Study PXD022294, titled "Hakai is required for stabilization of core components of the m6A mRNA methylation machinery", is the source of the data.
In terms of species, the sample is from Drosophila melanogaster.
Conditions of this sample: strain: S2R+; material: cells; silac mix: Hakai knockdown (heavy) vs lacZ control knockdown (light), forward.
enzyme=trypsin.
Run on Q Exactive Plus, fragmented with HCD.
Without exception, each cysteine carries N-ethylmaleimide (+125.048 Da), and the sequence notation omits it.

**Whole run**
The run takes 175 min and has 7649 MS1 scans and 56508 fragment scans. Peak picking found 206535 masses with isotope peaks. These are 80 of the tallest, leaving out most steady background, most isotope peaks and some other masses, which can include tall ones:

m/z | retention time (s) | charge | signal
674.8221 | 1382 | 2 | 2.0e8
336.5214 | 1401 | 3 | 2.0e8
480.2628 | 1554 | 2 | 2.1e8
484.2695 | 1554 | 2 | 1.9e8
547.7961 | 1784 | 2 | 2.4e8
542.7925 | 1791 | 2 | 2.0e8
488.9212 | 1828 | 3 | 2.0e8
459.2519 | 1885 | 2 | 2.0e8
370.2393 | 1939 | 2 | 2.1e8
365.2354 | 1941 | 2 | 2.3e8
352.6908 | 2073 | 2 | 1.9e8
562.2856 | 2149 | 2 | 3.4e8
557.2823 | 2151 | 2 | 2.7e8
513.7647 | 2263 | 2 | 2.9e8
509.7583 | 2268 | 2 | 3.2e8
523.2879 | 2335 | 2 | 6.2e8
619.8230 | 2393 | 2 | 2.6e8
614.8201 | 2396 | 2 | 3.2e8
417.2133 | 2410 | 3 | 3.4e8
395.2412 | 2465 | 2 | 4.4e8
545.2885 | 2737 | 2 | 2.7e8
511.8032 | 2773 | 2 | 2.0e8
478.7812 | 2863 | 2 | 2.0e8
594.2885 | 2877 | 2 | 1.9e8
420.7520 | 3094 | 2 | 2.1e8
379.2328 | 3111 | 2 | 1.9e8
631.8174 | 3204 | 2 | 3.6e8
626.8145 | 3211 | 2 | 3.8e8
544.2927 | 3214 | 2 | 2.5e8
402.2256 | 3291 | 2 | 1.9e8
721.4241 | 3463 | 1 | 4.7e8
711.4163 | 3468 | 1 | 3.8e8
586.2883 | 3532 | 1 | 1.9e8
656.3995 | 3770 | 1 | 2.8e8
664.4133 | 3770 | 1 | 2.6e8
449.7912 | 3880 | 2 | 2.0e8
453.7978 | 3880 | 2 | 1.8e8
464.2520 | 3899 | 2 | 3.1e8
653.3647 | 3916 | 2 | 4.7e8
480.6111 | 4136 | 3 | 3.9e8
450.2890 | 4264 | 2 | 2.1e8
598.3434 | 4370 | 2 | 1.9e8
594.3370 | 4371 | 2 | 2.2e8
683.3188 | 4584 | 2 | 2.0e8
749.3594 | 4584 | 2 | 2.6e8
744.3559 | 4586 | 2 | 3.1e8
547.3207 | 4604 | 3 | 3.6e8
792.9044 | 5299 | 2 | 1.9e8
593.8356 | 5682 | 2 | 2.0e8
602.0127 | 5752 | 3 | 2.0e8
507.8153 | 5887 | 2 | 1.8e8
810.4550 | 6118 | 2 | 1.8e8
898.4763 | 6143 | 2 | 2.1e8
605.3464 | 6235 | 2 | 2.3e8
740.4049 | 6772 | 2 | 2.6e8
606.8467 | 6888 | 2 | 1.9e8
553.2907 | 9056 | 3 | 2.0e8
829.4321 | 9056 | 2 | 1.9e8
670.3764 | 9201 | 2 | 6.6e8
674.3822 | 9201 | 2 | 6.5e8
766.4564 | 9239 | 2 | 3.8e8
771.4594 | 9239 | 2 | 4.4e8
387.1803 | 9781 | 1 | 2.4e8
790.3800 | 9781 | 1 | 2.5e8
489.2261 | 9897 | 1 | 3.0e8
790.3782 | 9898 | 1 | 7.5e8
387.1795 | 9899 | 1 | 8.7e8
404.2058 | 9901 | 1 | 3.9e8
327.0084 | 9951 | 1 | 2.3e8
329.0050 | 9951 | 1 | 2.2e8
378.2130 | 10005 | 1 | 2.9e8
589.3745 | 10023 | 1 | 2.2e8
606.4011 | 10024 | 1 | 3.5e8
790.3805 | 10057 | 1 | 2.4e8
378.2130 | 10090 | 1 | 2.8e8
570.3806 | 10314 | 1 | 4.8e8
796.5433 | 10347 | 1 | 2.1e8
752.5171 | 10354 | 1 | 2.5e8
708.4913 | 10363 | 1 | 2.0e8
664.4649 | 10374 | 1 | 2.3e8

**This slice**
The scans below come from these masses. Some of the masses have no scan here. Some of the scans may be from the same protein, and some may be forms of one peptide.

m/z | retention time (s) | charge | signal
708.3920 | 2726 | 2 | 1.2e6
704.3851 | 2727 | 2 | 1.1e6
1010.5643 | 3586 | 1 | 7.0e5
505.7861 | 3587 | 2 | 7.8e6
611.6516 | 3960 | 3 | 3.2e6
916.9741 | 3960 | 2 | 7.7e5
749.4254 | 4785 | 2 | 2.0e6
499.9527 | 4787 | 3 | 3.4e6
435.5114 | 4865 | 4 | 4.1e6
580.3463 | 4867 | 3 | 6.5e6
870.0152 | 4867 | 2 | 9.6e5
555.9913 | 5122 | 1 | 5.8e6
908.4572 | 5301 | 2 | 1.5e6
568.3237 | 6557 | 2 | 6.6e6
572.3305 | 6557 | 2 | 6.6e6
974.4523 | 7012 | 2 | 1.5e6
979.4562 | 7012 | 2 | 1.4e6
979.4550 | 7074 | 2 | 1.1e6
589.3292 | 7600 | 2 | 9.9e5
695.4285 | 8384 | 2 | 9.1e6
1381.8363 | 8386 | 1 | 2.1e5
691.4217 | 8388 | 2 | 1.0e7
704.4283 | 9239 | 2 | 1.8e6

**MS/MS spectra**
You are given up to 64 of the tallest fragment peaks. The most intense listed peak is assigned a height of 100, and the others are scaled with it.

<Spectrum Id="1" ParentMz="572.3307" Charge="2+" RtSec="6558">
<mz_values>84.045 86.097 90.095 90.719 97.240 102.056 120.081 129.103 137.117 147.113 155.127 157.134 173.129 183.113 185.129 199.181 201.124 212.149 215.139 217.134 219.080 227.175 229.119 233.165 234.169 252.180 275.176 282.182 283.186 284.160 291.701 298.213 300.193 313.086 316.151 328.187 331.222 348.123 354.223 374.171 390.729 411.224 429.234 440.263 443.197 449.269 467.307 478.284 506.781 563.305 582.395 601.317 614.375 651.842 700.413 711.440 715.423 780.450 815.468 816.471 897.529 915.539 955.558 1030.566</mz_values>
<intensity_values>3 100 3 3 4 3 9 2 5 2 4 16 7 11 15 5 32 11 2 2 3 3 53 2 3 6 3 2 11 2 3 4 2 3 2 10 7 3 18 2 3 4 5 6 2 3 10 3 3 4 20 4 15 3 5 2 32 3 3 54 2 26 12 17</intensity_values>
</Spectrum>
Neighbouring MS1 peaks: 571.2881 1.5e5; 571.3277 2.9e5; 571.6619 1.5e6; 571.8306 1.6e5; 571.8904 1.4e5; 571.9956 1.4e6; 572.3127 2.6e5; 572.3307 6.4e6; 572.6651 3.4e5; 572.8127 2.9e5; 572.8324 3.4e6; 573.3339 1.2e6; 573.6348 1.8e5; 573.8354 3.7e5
Match: LDVTTFIAAGK(+8)
Estimated confidence: very strong
Source protein: Cystathionine beta-synthase (Cbs, Q9VRD9)
Fragment assignments:
Imm-L/I	86.097
Imm-F	120.081
y(1)-H2O	137.117
y(1)	155.127
internal IA-CO	157.134
internal IA	185.129
a(2)	201.124
y(2)	212.149
b(2)	229.119
y(3)	283.186
a(3)	300.193
internal DVT	316.151
b(3)	328.187
y(4)	354.223
b(4)-H2O	411.224
b(4)	429.234
y(9)-H2O 2+	449.269
y(5)	467.307
y(10)-H2O 2+	506.781
y(6)	614.375
y(7)	715.423
y(8)	816.471
y(9)-H2O	897.529
y(9)	915.539
y(10)	1030.566

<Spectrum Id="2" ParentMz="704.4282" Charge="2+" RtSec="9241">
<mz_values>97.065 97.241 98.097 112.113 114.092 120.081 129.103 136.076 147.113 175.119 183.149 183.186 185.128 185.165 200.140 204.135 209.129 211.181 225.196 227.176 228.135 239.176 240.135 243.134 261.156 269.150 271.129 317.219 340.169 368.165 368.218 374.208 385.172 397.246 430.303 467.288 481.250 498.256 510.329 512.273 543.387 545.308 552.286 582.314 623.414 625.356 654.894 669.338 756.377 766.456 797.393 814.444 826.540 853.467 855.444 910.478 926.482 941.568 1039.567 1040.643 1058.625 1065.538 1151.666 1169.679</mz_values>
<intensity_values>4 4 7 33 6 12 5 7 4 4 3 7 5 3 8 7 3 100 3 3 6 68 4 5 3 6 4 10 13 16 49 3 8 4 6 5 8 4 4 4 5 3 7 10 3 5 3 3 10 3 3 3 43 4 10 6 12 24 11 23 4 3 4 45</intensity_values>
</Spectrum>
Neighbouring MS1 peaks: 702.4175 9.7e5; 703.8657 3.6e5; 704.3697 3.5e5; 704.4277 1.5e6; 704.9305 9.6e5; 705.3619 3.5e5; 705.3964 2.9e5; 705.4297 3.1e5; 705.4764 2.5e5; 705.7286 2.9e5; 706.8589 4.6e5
Match: (+26)-VLEVDPSVLILGK
Estimated confidence: moderate
Source protein: Cystathionine beta-synthase (Cbs, Q9VRD9), if the peptide is right
Fragment assignments:
a(1)	98.097
y(1)-H2O	129.103
y(1)	147.113
y(2)	204.135
a(2)	211.181
internal LI	227.176
b(2)	239.176
internal LE	243.134
y(3)	317.219
b(3)	368.218
internal PSVL	397.246
y(4)	430.303
b(4)	467.288
internal PSVLI	510.329
y(5)	543.387
b(5)	582.314
internal PSVLIL	623.414
y(8)	826.540
y(9)	941.568
y(10)	1040.643
y(11)-H2O	1151.666
y(11)	1169.679

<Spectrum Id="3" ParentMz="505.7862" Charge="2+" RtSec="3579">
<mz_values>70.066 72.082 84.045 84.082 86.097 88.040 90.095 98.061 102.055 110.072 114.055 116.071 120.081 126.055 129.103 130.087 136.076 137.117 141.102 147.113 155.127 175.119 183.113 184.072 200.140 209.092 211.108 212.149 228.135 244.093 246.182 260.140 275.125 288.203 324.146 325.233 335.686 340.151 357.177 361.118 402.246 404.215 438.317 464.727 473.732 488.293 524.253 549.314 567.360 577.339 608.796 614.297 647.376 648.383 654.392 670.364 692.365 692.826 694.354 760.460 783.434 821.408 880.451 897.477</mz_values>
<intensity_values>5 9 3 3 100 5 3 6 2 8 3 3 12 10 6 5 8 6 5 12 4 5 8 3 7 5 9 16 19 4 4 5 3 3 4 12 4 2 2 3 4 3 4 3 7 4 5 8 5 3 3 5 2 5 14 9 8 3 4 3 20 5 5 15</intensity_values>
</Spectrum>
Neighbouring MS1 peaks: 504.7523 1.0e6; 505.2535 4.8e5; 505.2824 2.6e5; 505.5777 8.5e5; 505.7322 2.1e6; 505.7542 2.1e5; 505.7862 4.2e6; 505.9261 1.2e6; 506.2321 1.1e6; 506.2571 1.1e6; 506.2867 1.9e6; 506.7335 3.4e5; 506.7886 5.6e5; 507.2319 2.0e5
Match: LNESEILGK(+8)
Estimated confidence: very strong
Source protein: Cystathionine beta-synthase (Cbs, Q9VRD9)
Fragment assignments:
Imm-E-H2O	84.045
Imm-L/I	86.097
Imm-E	102.055
y(1)-H2O	137.117
y(1)	155.127
a(2)	200.140
b(2)-NH3	211.108
y(2)	212.149
b(2)	228.135
internal NE	244.093
y(3)	325.233
b(3)-NH3	340.151
b(3)	357.177
y(4)	438.317
y(5)	567.360
y(6)	654.392
y(7)	783.434
y(8)-NH3	880.451
y(8)	897.477

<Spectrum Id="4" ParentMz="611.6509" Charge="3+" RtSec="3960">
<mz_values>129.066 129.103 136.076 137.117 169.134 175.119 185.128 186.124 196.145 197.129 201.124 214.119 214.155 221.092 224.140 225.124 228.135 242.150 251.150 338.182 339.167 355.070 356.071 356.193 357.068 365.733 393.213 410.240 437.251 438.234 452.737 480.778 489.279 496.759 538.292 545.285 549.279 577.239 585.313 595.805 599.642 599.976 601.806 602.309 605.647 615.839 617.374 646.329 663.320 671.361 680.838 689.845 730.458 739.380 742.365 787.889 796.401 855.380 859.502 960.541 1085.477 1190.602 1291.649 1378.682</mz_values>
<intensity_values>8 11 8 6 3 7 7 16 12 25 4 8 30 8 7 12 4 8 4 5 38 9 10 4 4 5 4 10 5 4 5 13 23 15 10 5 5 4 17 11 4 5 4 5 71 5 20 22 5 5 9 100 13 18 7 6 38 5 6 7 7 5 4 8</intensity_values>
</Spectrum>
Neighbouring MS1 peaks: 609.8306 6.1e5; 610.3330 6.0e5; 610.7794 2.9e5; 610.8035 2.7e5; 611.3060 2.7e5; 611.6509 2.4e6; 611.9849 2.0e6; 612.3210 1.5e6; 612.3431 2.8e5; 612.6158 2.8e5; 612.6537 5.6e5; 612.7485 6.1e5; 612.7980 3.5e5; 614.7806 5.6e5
Match: QINVSTDDTEIKSNLR
Estimated confidence: very strong
Source protein: SD09427p (U4-U6-60K, Q9VVI0)
Fragment assignments:
y(1)	175.119
internal NV-CO	186.124
internal NV	214.119
a(2)	214.155
b(2)-H2O	224.140
b(2)-NH3	225.124
internal IN	228.135
b(2)	242.150
b(3)-H2O	338.182
b(3)-NH3	339.167
b(3)	356.193
y(6) 2+	365.733
b(4)-H2O	437.251
b(4)-NH3	438.234
y(8) 2+	480.778
y(4)	489.279
y(9) 2+	538.292
y(10) 2+	595.805
precursor-H2O 3+	605.647
y(5)	617.374
y(11) 2+	646.329
y(12)-H2O 2+	680.838
y(12) 2+	689.845
y(6)	730.458
y(13) 2+	739.380
y(14)-NH3 2+	787.889
y(14) 2+	796.401
b(8)-H2O	855.380
y(7)	859.502
y(8)	960.541
b(10)-H2O	1085.477
y(10)	1190.602
y(11)	1291.649
y(12)	1378.682

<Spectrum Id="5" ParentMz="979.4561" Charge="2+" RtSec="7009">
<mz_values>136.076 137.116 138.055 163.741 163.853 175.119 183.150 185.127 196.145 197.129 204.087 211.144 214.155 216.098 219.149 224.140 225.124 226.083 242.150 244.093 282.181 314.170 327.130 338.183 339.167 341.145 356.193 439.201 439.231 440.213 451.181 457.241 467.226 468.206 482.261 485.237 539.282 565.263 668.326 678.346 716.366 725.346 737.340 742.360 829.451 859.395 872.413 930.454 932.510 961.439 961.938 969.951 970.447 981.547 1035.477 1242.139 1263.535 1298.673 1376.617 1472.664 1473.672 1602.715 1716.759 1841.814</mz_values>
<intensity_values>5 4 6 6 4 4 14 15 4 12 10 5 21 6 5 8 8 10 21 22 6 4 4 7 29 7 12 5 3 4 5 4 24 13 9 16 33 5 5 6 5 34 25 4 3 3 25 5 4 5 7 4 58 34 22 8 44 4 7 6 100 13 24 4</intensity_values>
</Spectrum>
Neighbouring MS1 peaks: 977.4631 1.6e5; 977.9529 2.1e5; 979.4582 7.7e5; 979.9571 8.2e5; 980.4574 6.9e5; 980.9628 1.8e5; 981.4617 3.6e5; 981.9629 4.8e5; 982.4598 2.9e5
Match: QLNEPICYFGEGPAER(+10)
Estimated confidence: very strong
Source protein: SD09427p (U4-U6-60K, Q9VVI0)
Fragment assignments:
Imm-Y	136.076
internal PI-CO	183.150
y(1)	185.127
internal PI	211.144
a(2)	214.155
internal NE-CO	216.098
b(2)-H2O	224.140
b(2)-NH3	225.124
internal NE-H2O	226.083
b(2)	242.150
internal NE	244.093
y(2)	314.170
b(3)-H2O	338.183
b(3)-NH3	339.167
internal NEP	341.145
b(3)	356.193
internal PIC	439.201
a(4)	457.241
b(4)-H2O	467.226
b(4)-NH3	468.206
y(4)	482.261
b(4)	485.237
y(5)	539.282
b(5)-NH3	565.263
y(6)	668.326
b(6)-NH3	678.346
y(7)	725.346
y(12) 2+	737.340
y(8)	872.413
precursor-H2O 2+	970.447
y(9)	1035.477
y(10)	1263.535
y(11)	1376.617
y(12)	1473.672
y(13)	1602.715
y(14)	1716.759

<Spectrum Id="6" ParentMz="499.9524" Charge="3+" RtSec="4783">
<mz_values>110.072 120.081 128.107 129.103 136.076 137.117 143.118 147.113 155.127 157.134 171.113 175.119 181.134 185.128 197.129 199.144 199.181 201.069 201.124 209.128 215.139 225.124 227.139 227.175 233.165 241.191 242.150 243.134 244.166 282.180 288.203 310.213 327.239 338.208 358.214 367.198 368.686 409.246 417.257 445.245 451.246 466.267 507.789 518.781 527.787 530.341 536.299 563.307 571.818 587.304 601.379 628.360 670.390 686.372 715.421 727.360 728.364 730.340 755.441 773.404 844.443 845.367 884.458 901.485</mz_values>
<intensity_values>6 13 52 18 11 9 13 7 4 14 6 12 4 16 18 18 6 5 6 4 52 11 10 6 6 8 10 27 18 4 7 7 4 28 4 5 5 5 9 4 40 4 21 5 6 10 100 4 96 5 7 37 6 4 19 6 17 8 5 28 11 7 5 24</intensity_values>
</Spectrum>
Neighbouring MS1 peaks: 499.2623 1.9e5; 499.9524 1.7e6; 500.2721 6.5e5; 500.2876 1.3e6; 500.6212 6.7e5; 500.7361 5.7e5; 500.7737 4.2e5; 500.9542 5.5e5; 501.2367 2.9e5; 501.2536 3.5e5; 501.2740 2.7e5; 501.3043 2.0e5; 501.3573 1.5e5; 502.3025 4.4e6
Match: ELLAGLGENAINKR
Estimated confidence: very strong
Source protein: SD09427p (U4-U6-60K, Q9VVI0)
Fragment assignments:
internal GL-CO	143.118
internal LA-CO	157.134
internal GL	171.113
y(1)	175.119
internal LA	185.128
internal LL-CO	199.181
a(2)	215.139
b(2)-H2O	225.124
internal LL	227.175
internal LAG	242.150
b(2)	243.134
b(3)-H2O	338.208
y(6) 2+	358.214
b(4)-H2O	409.246
y(3)	417.257
y(8) 2+	451.246
b(5)-H2O	466.267
y(9) 2+	507.789
y(10)-NH3 2+	527.787
y(4)	530.341
y(10) 2+	536.299
y(11)-NH3 2+	563.307
y(11) 2+	571.818
y(5)	601.379
y(12) 2+	628.360
y(6)	715.421
y(8)-NH3	884.458
y(8)	901.485

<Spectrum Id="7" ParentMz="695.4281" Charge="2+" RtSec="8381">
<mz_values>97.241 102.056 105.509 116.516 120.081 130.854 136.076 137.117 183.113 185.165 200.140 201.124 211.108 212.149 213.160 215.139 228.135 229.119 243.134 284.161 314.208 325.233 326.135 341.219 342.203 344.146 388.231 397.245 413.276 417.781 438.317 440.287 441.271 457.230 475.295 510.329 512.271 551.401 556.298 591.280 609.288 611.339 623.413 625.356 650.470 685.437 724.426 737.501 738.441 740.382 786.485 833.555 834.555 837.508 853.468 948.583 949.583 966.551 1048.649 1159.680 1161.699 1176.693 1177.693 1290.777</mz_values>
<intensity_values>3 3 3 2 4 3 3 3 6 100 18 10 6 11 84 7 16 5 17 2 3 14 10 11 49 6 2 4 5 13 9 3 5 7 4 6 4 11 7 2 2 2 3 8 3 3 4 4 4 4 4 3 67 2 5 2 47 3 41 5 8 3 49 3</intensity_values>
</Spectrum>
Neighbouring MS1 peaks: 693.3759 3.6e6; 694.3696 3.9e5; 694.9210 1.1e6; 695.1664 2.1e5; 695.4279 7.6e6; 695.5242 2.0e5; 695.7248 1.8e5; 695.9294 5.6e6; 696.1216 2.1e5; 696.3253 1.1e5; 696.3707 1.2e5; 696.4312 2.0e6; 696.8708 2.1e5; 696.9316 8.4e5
Match: VLEVDPSVLILGK(+8)
Estimated confidence: very strong
Source protein: Cystathionine beta-synthase (Cbs, Q9VRD9)
Fragment assignments:
Imm-E	102.056
y(1)-H2O	137.117
a(2)	185.165
internal EV-CO	201.124
internal EV-H2O	211.108
y(2)	212.149
b(2)	213.160
internal LE-CO	215.139
internal EV	229.119
internal LE	243.134
internal PSV	284.161
a(3)	314.208
y(3)	325.233
internal EVD-H2O	326.135
b(3)	342.203
internal EVD	344.146
internal PSVL	397.245
a(4)	413.276
y(8) 2+	417.781
y(4)	438.317
b(4)	441.271
internal LEVD	457.230
y(9) 2+	475.295
internal PSVLI	510.329
y(5)	551.401
b(5)	556.298
internal PSVLIL	623.413
y(6)	650.470
y(7)	737.501
b(7)	740.382
y(8)	834.555
y(9)	949.583
y(10)	1048.649
y(11)-H2O	1159.680
y(11)	1177.693
y(12)	1290.777

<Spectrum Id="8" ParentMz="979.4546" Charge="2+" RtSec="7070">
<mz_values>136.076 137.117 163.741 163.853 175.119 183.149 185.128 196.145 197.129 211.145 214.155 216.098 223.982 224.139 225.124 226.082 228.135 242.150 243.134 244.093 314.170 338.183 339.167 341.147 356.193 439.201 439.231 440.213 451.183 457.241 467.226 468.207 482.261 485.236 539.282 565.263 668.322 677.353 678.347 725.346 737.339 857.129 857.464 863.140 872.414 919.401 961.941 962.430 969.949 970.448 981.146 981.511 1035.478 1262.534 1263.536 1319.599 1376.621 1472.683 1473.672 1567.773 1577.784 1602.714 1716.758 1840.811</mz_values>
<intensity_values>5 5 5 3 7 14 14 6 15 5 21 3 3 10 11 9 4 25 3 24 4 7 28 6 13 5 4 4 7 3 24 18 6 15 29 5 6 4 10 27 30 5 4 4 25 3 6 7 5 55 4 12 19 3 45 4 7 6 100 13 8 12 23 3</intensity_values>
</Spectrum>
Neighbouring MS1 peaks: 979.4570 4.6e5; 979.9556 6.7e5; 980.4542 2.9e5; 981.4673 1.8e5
Same precursor as scan 5. Shared peaks include that scan's y(8), y(9), y(10), y(11), y(12), y(12) 2+, y(13) and y(14).
Match: QLNEPICYFGEGPAER(+10)
Estimated confidence: very strong
Source protein: SD09427p (U4-U6-60K, Q9VVI0)
Fragment assignments:
Imm-Y	136.076
internal PI-CO	183.149
y(1)	185.128
internal PI	211.145
a(2)	214.155
internal NE-CO	216.098
b(2)-H2O	224.139
b(2)-NH3	225.124
internal NE-H2O	226.082
internal LN	228.135
b(2)	242.150
internal NE	244.093
y(2)	314.170
b(3)-H2O	338.183
b(3)-NH3	339.167
internal NEP	341.147
b(3)	356.193
internal PIC	439.201
a(4)	457.241
b(4)-H2O	467.226
b(4)-NH3	468.207
y(4)	482.261
b(4)	485.236
y(5)	539.282
b(5)-NH3	565.263
y(6)	668.322
b(6)-NH3	678.347
y(7)	725.346
y(12) 2+	737.339
y(8)	872.414
precursor-H2O 2+	970.448
y(9)	1035.478
y(10)	1263.536
y(11)	1376.621
y(12)	1473.672
y(13)	1602.714
y(14)	1716.758

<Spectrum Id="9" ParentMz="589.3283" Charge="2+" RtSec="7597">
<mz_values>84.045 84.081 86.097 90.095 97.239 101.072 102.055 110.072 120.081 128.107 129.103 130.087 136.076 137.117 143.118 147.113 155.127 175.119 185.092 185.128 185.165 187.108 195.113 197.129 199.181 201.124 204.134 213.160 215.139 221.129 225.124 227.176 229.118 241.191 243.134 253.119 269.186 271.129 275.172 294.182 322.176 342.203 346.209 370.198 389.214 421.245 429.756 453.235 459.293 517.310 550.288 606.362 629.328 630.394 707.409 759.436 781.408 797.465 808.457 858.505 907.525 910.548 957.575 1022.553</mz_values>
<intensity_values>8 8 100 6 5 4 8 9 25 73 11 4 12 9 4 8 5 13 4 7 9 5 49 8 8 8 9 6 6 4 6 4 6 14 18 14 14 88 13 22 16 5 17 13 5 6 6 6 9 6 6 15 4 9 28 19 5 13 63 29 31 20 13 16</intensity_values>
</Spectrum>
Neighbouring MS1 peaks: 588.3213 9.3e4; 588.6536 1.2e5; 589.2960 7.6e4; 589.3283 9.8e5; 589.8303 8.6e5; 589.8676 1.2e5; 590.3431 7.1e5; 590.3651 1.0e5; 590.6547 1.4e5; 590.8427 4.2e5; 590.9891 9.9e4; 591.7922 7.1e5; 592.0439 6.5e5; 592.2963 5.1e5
Match: (ac)-LDVTTFIAAGK
Estimated confidence: strong
Source protein: Cystathionine beta-synthase (Cbs, Q9VRD9)
Fragment assignments:
Imm-K-NH3	84.081
Imm-L/I	86.097
Imm-F	120.081
a(1)	128.107
y(1)-H2O	129.103
y(1)-NH3	130.087
y(1)	147.113
internal IA	185.128
y(2)-NH3	187.108
internal VT	201.124
y(2)	204.134
a(2)	243.134
b(2)-H2O	253.119
b(2)	271.129
y(3)	275.172
a(3)	342.203
y(4)	346.209
b(3)	370.198
b(4)-H2O	453.235
y(5)	459.293
y(6)	606.362
y(7)	707.409
y(8)	808.457
y(9)	907.525
y(10)	1022.553

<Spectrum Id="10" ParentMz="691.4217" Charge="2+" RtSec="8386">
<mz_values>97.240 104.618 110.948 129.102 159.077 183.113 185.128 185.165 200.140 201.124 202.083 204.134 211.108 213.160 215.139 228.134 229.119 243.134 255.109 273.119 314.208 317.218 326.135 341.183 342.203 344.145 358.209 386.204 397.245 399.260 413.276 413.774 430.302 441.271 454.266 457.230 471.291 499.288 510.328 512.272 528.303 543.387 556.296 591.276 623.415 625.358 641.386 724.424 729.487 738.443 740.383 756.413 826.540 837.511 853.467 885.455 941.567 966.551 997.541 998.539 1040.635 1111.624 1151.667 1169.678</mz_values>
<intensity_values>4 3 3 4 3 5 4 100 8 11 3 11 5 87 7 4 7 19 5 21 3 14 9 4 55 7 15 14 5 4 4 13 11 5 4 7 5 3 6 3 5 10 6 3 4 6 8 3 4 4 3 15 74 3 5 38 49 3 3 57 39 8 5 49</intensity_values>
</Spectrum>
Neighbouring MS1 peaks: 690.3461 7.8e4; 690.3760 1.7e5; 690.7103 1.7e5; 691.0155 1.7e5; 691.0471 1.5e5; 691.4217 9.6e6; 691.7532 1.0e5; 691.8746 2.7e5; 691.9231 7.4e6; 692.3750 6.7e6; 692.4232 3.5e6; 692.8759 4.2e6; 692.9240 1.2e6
Compared with scan 7, this peptide measures about 8.01 Da lighter. Shared peaks include that scan's b(2), b(3), b(4), b(5) and b(7). Shifted by that mass: scan 7's y(2) to 204.134, y(3) to 317.218, y(4) to 430.302, y(5) to 543.387, y(7) to 729.487.
Match: VLEVDPSVLILGK
Estimated confidence: very strong
Source protein: Cystathionine beta-synthase (Cbs, Q9VRD9)
Fragment assignments:
y(1)-H2O	129.102
a(2)	185.165
internal EV-CO	201.124
y(2)	204.134
internal EV-H2O	211.108
b(2)	213.160
internal LE-CO	215.139
internal EV	229.119
internal LE	243.134
a(3)	314.208
y(3)	317.218
internal EVD-H2O	326.135
b(3)	342.203
internal EVD	344.145
internal PSVL	397.245
y(4)-NH3	413.276
y(8) 2+	413.774
y(4)	430.302
b(4)	441.271
internal LEVD	457.230
y(9) 2+	471.291
internal PSVLI	510.328
a(5)	528.303
y(5)	543.387
b(5)	556.296
internal PSVLIL	623.415
y(7)	729.487
b(7)	740.383
y(8)	826.540
y(9)	941.567
y(10)	1040.635
y(11)-H2O	1151.667
y(11)	1169.678

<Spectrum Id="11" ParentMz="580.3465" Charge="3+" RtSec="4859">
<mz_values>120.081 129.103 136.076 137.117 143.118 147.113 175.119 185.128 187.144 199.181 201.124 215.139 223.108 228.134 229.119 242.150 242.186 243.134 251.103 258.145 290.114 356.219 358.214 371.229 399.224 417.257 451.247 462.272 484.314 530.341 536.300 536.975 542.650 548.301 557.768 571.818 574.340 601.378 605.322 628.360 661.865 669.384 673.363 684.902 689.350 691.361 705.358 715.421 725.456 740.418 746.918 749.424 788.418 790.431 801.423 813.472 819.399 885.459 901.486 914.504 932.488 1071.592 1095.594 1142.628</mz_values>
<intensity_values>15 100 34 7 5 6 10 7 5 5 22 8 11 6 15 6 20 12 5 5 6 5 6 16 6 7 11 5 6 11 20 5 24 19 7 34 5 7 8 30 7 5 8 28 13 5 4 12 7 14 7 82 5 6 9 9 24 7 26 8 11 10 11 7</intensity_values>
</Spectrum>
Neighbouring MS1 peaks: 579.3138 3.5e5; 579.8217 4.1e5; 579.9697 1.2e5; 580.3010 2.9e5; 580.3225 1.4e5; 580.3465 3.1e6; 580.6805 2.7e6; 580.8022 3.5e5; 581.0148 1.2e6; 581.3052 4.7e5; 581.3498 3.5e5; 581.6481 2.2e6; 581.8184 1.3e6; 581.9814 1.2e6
Relative to scan 6, this peptide measures about 241.18 Da heavier. Recurring here: scan 6's y(5), y(6), y(6) 2+, y(8), y(8) 2+, y(10) 2+, y(11) 2+ and y(12) 2+. Shifted by that mass: scan 6's b(2) to 484.314 (b(4) here).
Match: LKELLAGLGENAINKR
Estimated confidence: very strong
Source protein: SD09427p (U4-U6-60K, Q9VVI0)
Fragment assignments:
y(1)	175.119
internal LA	185.128
internal EL-CO	215.139
internal IN	228.134
internal LAG	242.150
b(2)	242.186
internal EL	243.134
internal KE	258.145
internal ELL	356.219
y(6) 2+	358.214
b(3)	371.229
y(3)	417.257
y(8) 2+	451.247
b(4)	484.314
y(4)	530.341
y(10) 2+	536.300
y(15) 3+	542.650
y(11) 2+	571.818
precursor-H2O 3+	574.340
y(5)	601.378
y(12) 2+	628.360
y(13) 2+	684.902
y(6)	715.421
b(7)	725.456
y(14)-H2O 2+	740.418
y(14) 2+	749.424
y(15) 2+	813.472
y(8)	901.486
y(10)	1071.592
y(11)	1142.628

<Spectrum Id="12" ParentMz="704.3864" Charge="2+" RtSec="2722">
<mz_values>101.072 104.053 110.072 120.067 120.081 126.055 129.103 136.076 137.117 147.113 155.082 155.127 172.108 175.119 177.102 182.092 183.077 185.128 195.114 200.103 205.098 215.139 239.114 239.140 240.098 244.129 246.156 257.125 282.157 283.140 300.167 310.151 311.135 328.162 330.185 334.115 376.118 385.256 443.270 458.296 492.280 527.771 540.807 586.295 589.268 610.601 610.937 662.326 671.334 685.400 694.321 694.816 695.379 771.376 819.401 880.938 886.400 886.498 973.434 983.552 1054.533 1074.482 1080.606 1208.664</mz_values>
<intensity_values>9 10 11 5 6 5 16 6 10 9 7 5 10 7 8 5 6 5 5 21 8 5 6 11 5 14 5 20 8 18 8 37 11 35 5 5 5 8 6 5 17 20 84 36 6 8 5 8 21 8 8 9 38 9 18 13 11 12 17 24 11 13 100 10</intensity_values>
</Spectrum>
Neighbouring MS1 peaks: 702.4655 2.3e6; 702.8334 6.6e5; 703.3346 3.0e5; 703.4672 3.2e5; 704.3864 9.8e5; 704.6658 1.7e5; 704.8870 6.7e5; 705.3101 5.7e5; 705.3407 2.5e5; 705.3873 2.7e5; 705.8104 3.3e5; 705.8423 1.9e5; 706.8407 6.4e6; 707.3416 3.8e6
Match: QAGAPPPTAATLANK
Estimated confidence: strong
Source protein: SD09427p (U4-U6-60K, Q9VVI0)
Fragment assignments:
a(1)	101.072
y(1)-H2O	129.103
y(1)	147.113
a(2)	172.108
b(2)-H2O	182.092
b(2)-NH3	183.077
internal LA	185.128
internal PP	195.114
b(2)	200.103
internal TL	215.139
b(3)-H2O	239.114
b(3)-NH3	240.098
y(2)-NH3	244.129
b(3)	257.125
a(4)	300.167
b(4)-H2O	310.151
b(4)-NH3	311.135
b(4)	328.162
y(10) 2+	492.280
y(11) 2+	540.807
precursor-H2O 2+	695.379
y(9)	886.498
y(10)	983.552
y(11)	1080.606
y(13)	1208.664

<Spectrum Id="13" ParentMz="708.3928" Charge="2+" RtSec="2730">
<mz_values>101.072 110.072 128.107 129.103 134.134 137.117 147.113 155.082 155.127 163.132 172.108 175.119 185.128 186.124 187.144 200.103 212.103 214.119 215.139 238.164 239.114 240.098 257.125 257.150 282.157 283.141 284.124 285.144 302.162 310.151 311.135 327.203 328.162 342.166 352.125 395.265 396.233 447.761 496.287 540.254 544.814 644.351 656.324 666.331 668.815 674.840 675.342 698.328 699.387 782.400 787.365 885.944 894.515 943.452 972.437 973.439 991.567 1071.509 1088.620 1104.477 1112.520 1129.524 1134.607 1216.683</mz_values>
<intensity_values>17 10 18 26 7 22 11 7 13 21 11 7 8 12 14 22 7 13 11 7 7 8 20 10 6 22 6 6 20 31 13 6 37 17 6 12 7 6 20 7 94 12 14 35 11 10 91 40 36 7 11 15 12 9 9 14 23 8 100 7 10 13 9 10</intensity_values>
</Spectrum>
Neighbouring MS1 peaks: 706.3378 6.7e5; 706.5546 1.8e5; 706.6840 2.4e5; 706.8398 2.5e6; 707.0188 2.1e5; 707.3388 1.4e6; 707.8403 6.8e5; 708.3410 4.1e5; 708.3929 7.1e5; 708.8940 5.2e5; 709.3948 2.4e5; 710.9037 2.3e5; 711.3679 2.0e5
Relative to scan 12, this peptide measures about 8.01 Da heavier. Recurring here: scan 12's b(2), b(3) and b(4). Shifted by that mass, divided by the ion's charge: scan 12's y(1) to 155.127, y(9) to 894.515, y(10) to 991.567, y(10) 2+ to 496.287, y(11) to 1088.620.
Match: QAGAPPPTAATLANK(+8)
Estimated confidence: very strong
Source protein: SD09427p (U4-U6-60K, Q9VVI0)
Fragment assignments:
a(1)	101.072
y(1)-H2O	137.117
y(1)	155.127
a(2)	172.108
internal LA	185.128
internal TL-CO	187.144
b(2)	200.103
internal TL	215.139
b(3)-H2O	239.114
b(3)-NH3	240.098
b(3)	257.125
b(4)-H2O	310.151
b(4)-NH3	311.135
b(4)	328.162
y(9) 2+	447.761
y(10) 2+	496.287
y(11) 2+	544.814
precursor-H2O 2+	699.387
y(9)	894.515
y(10)	991.567
y(11)	1088.620
y(13)	1216.683

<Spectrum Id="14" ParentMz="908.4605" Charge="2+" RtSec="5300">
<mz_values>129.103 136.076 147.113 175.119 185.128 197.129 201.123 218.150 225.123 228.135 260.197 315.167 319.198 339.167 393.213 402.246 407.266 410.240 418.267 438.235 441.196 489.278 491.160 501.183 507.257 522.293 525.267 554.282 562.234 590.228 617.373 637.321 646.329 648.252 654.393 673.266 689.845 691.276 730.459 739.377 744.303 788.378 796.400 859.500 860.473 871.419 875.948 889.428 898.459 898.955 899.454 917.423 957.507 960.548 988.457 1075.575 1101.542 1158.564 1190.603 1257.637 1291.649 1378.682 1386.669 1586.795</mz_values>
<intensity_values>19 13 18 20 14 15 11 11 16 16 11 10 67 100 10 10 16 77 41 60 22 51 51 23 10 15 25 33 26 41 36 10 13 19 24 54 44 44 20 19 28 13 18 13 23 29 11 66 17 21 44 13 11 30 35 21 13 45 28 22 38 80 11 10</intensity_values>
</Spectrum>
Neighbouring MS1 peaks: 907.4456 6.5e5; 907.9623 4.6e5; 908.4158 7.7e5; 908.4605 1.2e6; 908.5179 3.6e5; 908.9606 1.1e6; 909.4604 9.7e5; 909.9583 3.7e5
Against scan 4, this peptide measures about 17.02 Da lighter. Recurring here: scan 4's y(8), y(10), y(11), y(11) 2+, y(12), y(12) 2+, y(13) 2+ and y(14) 2+. Shifted by that mass: that scan's b(2) to 225.123, b(3) to 339.167.
Match: (pyro)-QINVSTDDTEIKSNLR
Estimated confidence: very strong
Source protein: SD09427p (U4-U6-60K, Q9VVI0)
Fragment assignments:
y(1)	175.119
a(2)	197.129
b(2)	225.123
internal IN	228.135
internal SNL	315.167
b(3)	339.167
y(3)	402.246
a(4)	410.240
b(4)	438.235
y(4)	489.278
b(5)-H2O	507.257
b(5)	525.267
y(5)	617.373
y(11)-H2O 2+	637.321
y(11) 2+	646.329
y(12) 2+	689.845
y(6)	730.459
y(13) 2+	739.377
y(14) 2+	796.400
y(7)	859.500
precursor-H2O 2+	899.454
y(8)	960.548
y(9)	1075.575
y(10)	1190.603
y(11)	1291.649
y(12)	1378.682

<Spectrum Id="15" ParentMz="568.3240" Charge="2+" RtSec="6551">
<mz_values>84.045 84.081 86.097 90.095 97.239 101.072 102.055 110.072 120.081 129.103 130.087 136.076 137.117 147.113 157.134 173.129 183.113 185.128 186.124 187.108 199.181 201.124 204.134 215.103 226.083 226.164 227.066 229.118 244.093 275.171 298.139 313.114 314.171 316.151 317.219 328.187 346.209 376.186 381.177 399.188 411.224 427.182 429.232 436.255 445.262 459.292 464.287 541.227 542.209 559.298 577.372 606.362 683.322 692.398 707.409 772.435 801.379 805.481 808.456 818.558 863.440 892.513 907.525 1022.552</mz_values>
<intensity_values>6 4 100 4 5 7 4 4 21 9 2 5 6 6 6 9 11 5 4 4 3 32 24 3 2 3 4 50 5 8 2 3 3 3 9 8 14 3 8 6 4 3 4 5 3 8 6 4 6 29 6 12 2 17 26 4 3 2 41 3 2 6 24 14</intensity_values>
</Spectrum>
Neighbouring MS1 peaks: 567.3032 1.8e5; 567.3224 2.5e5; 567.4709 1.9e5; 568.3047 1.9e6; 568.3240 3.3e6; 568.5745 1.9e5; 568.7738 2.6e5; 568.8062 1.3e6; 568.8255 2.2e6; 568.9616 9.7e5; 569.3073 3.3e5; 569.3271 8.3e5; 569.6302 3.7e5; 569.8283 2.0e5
Against scan 1, the neutral mass is about 8.01 Da lighter. The peaks in common include that scan's b(2), b(3) and b(4). Moved by the same mass: scan 1's y(1) to 147.113, y(2) to 204.134, y(3) to 275.171, y(4) to 346.209, y(5) to 459.292.
Match: LDVTTFIAAGK
Estimated confidence: very strong
Source protein: Cystathionine beta-synthase (Cbs, Q9VRD9)
Fragment assignments:
Imm-K-NH3	84.081
Imm-L/I	86.097
Imm-F	120.081
y(1)-H2O	129.103
y(1)-NH3	130.087
y(1)	147.113
internal IA-CO	157.134
internal IA	185.128
y(2)-H2O	186.124
y(2)-NH3	187.108
a(2)	201.124
y(2)	204.134
internal DV	215.103
b(2)	229.118
y(3)	275.171
internal DVT-H2O	298.139
internal DVT	316.151
b(3)	328.187
y(4)	346.209
b(4)-H2O	411.224
b(4)	429.232
y(9)-H2O 2+	445.262
y(5)	459.292
y(6)	606.362
y(7)	707.409
y(8)	808.456
y(9)	907.525
y(10)	1022.552

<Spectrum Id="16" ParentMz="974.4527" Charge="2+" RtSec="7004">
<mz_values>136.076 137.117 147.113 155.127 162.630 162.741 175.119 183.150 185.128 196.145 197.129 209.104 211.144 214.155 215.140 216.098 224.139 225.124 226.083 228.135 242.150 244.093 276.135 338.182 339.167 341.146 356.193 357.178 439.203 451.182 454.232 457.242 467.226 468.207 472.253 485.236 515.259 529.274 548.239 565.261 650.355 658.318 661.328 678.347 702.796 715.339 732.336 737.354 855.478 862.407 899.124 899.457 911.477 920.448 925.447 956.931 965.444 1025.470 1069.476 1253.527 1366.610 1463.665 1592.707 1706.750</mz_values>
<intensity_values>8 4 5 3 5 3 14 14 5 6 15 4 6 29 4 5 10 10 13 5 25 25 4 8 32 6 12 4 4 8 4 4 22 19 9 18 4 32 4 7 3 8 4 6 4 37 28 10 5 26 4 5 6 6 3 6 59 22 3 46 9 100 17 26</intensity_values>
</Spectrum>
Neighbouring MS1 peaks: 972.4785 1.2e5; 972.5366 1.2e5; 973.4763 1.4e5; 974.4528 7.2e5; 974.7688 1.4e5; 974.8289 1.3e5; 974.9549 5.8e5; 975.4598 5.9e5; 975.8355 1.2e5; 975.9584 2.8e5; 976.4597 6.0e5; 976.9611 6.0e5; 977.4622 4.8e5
Relative to scan 8, this peptide measures about 10.00 Da lighter. Recurring here: that scan's b(2), b(3) and b(4). Moved by the same mass: that scan's y(1) to 175.119, y(4) to 472.253, y(5) to 529.274, y(6) to 658.318, y(7) to 715.339.
Match: QLNEPICYFGEGPAER
Estimated confidence: very strong
Source protein: SD09427p (U4-U6-60K, Q9VVI0)
Fragment assignments:
Imm-Y	136.076
y(1)	175.119
internal PI-CO	183.150
internal PI	211.144
a(2)	214.155
internal NE-CO	216.098
b(2)-H2O	224.139
b(2)-NH3	225.124
internal NE-H2O	226.083
internal LN	228.135
b(2)	242.150
internal NE	244.093
b(3)-H2O	338.182
b(3)-NH3	339.167
internal NEP	341.146
b(3)	356.193
internal LNE	357.178
internal PIC	439.203
internal LNEP	454.232
a(4)	457.242
b(4)-H2O	467.226
b(4)-NH3	468.207
y(4)	472.253
b(4)	485.236
y(5)	529.274
b(5)-NH3	565.261
y(6)	658.318
b(6)-NH3	678.347
y(7)	715.339
y(12) 2+	732.336
y(8)	862.407
precursor-H2O 2+	965.444
y(9)	1025.470
b(8)-NH3	1069.476
y(10)	1253.527
y(11)	1366.610
y(12)	1463.665
y(13)	1592.707
y(14)	1706.750

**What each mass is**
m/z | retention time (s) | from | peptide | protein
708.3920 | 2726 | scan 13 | QAGAPPPTAATLANK(+8) | U4-U6-60K
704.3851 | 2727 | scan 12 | QAGAPPPTAATLANK | U4-U6-60K
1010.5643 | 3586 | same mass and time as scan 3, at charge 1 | LNESEILGK(+8) | Cbs
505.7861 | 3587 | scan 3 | LNESEILGK(+8) | Cbs
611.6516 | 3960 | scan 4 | QINVSTDDTEIKSNLR | U4-U6-60K
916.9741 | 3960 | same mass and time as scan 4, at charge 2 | QINVSTDDTEIKSNLR | U4-U6-60K
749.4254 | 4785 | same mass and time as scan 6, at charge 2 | ELLAGLGENAINKR | U4-U6-60K
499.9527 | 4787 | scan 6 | ELLAGLGENAINKR | U4-U6-60K
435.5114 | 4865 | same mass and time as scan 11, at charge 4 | LKELLAGLGENAINKR | U4-U6-60K
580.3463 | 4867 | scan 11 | LKELLAGLGENAINKR | U4-U6-60K
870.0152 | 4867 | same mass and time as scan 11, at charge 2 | LKELLAGLGENAINKR | U4-U6-60K
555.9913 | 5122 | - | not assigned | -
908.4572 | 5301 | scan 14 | (pyro)-QINVSTDDTEIKSNLR | U4-U6-60K
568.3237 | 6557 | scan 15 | LDVTTFIAAGK | Cbs
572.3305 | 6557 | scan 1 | LDVTTFIAAGK(+8) | Cbs
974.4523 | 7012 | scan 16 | QLNEPICYFGEGPAER | U4-U6-60K
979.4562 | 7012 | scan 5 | QLNEPICYFGEGPAER(+10) | U4-U6-60K
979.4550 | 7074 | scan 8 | QLNEPICYFGEGPAER(+10) | U4-U6-60K
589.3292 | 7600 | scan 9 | (ac)-LDVTTFIAAGK | Cbs
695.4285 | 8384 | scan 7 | VLEVDPSVLILGK(+8) | Cbs
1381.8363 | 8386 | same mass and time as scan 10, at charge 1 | VLEVDPSVLILGK | Cbs
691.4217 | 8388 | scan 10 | VLEVDPSVLILGK | Cbs
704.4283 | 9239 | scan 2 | (+26)-VLEVDPSVLILGK (uncertain) | Cbs, if the peptide is right

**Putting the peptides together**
- Scans 1, 3, 7, 9, 10 and 15: 3 peptides of Cystathionine beta-synthase (Cbs, Q9VRD9). These scans cover residues 459-467, 471-483 and 498-508 of its 522 residues. Scan 2 may belong here too.
- Scans 4, 5, 6, 8, 11, 12, 13, 14 and 16: 5 peptides of SD09427p (U4-U6-60K, Q9VVI0). These scans cover residues 82-96, 127-158 and 162-177 of its 553 residues.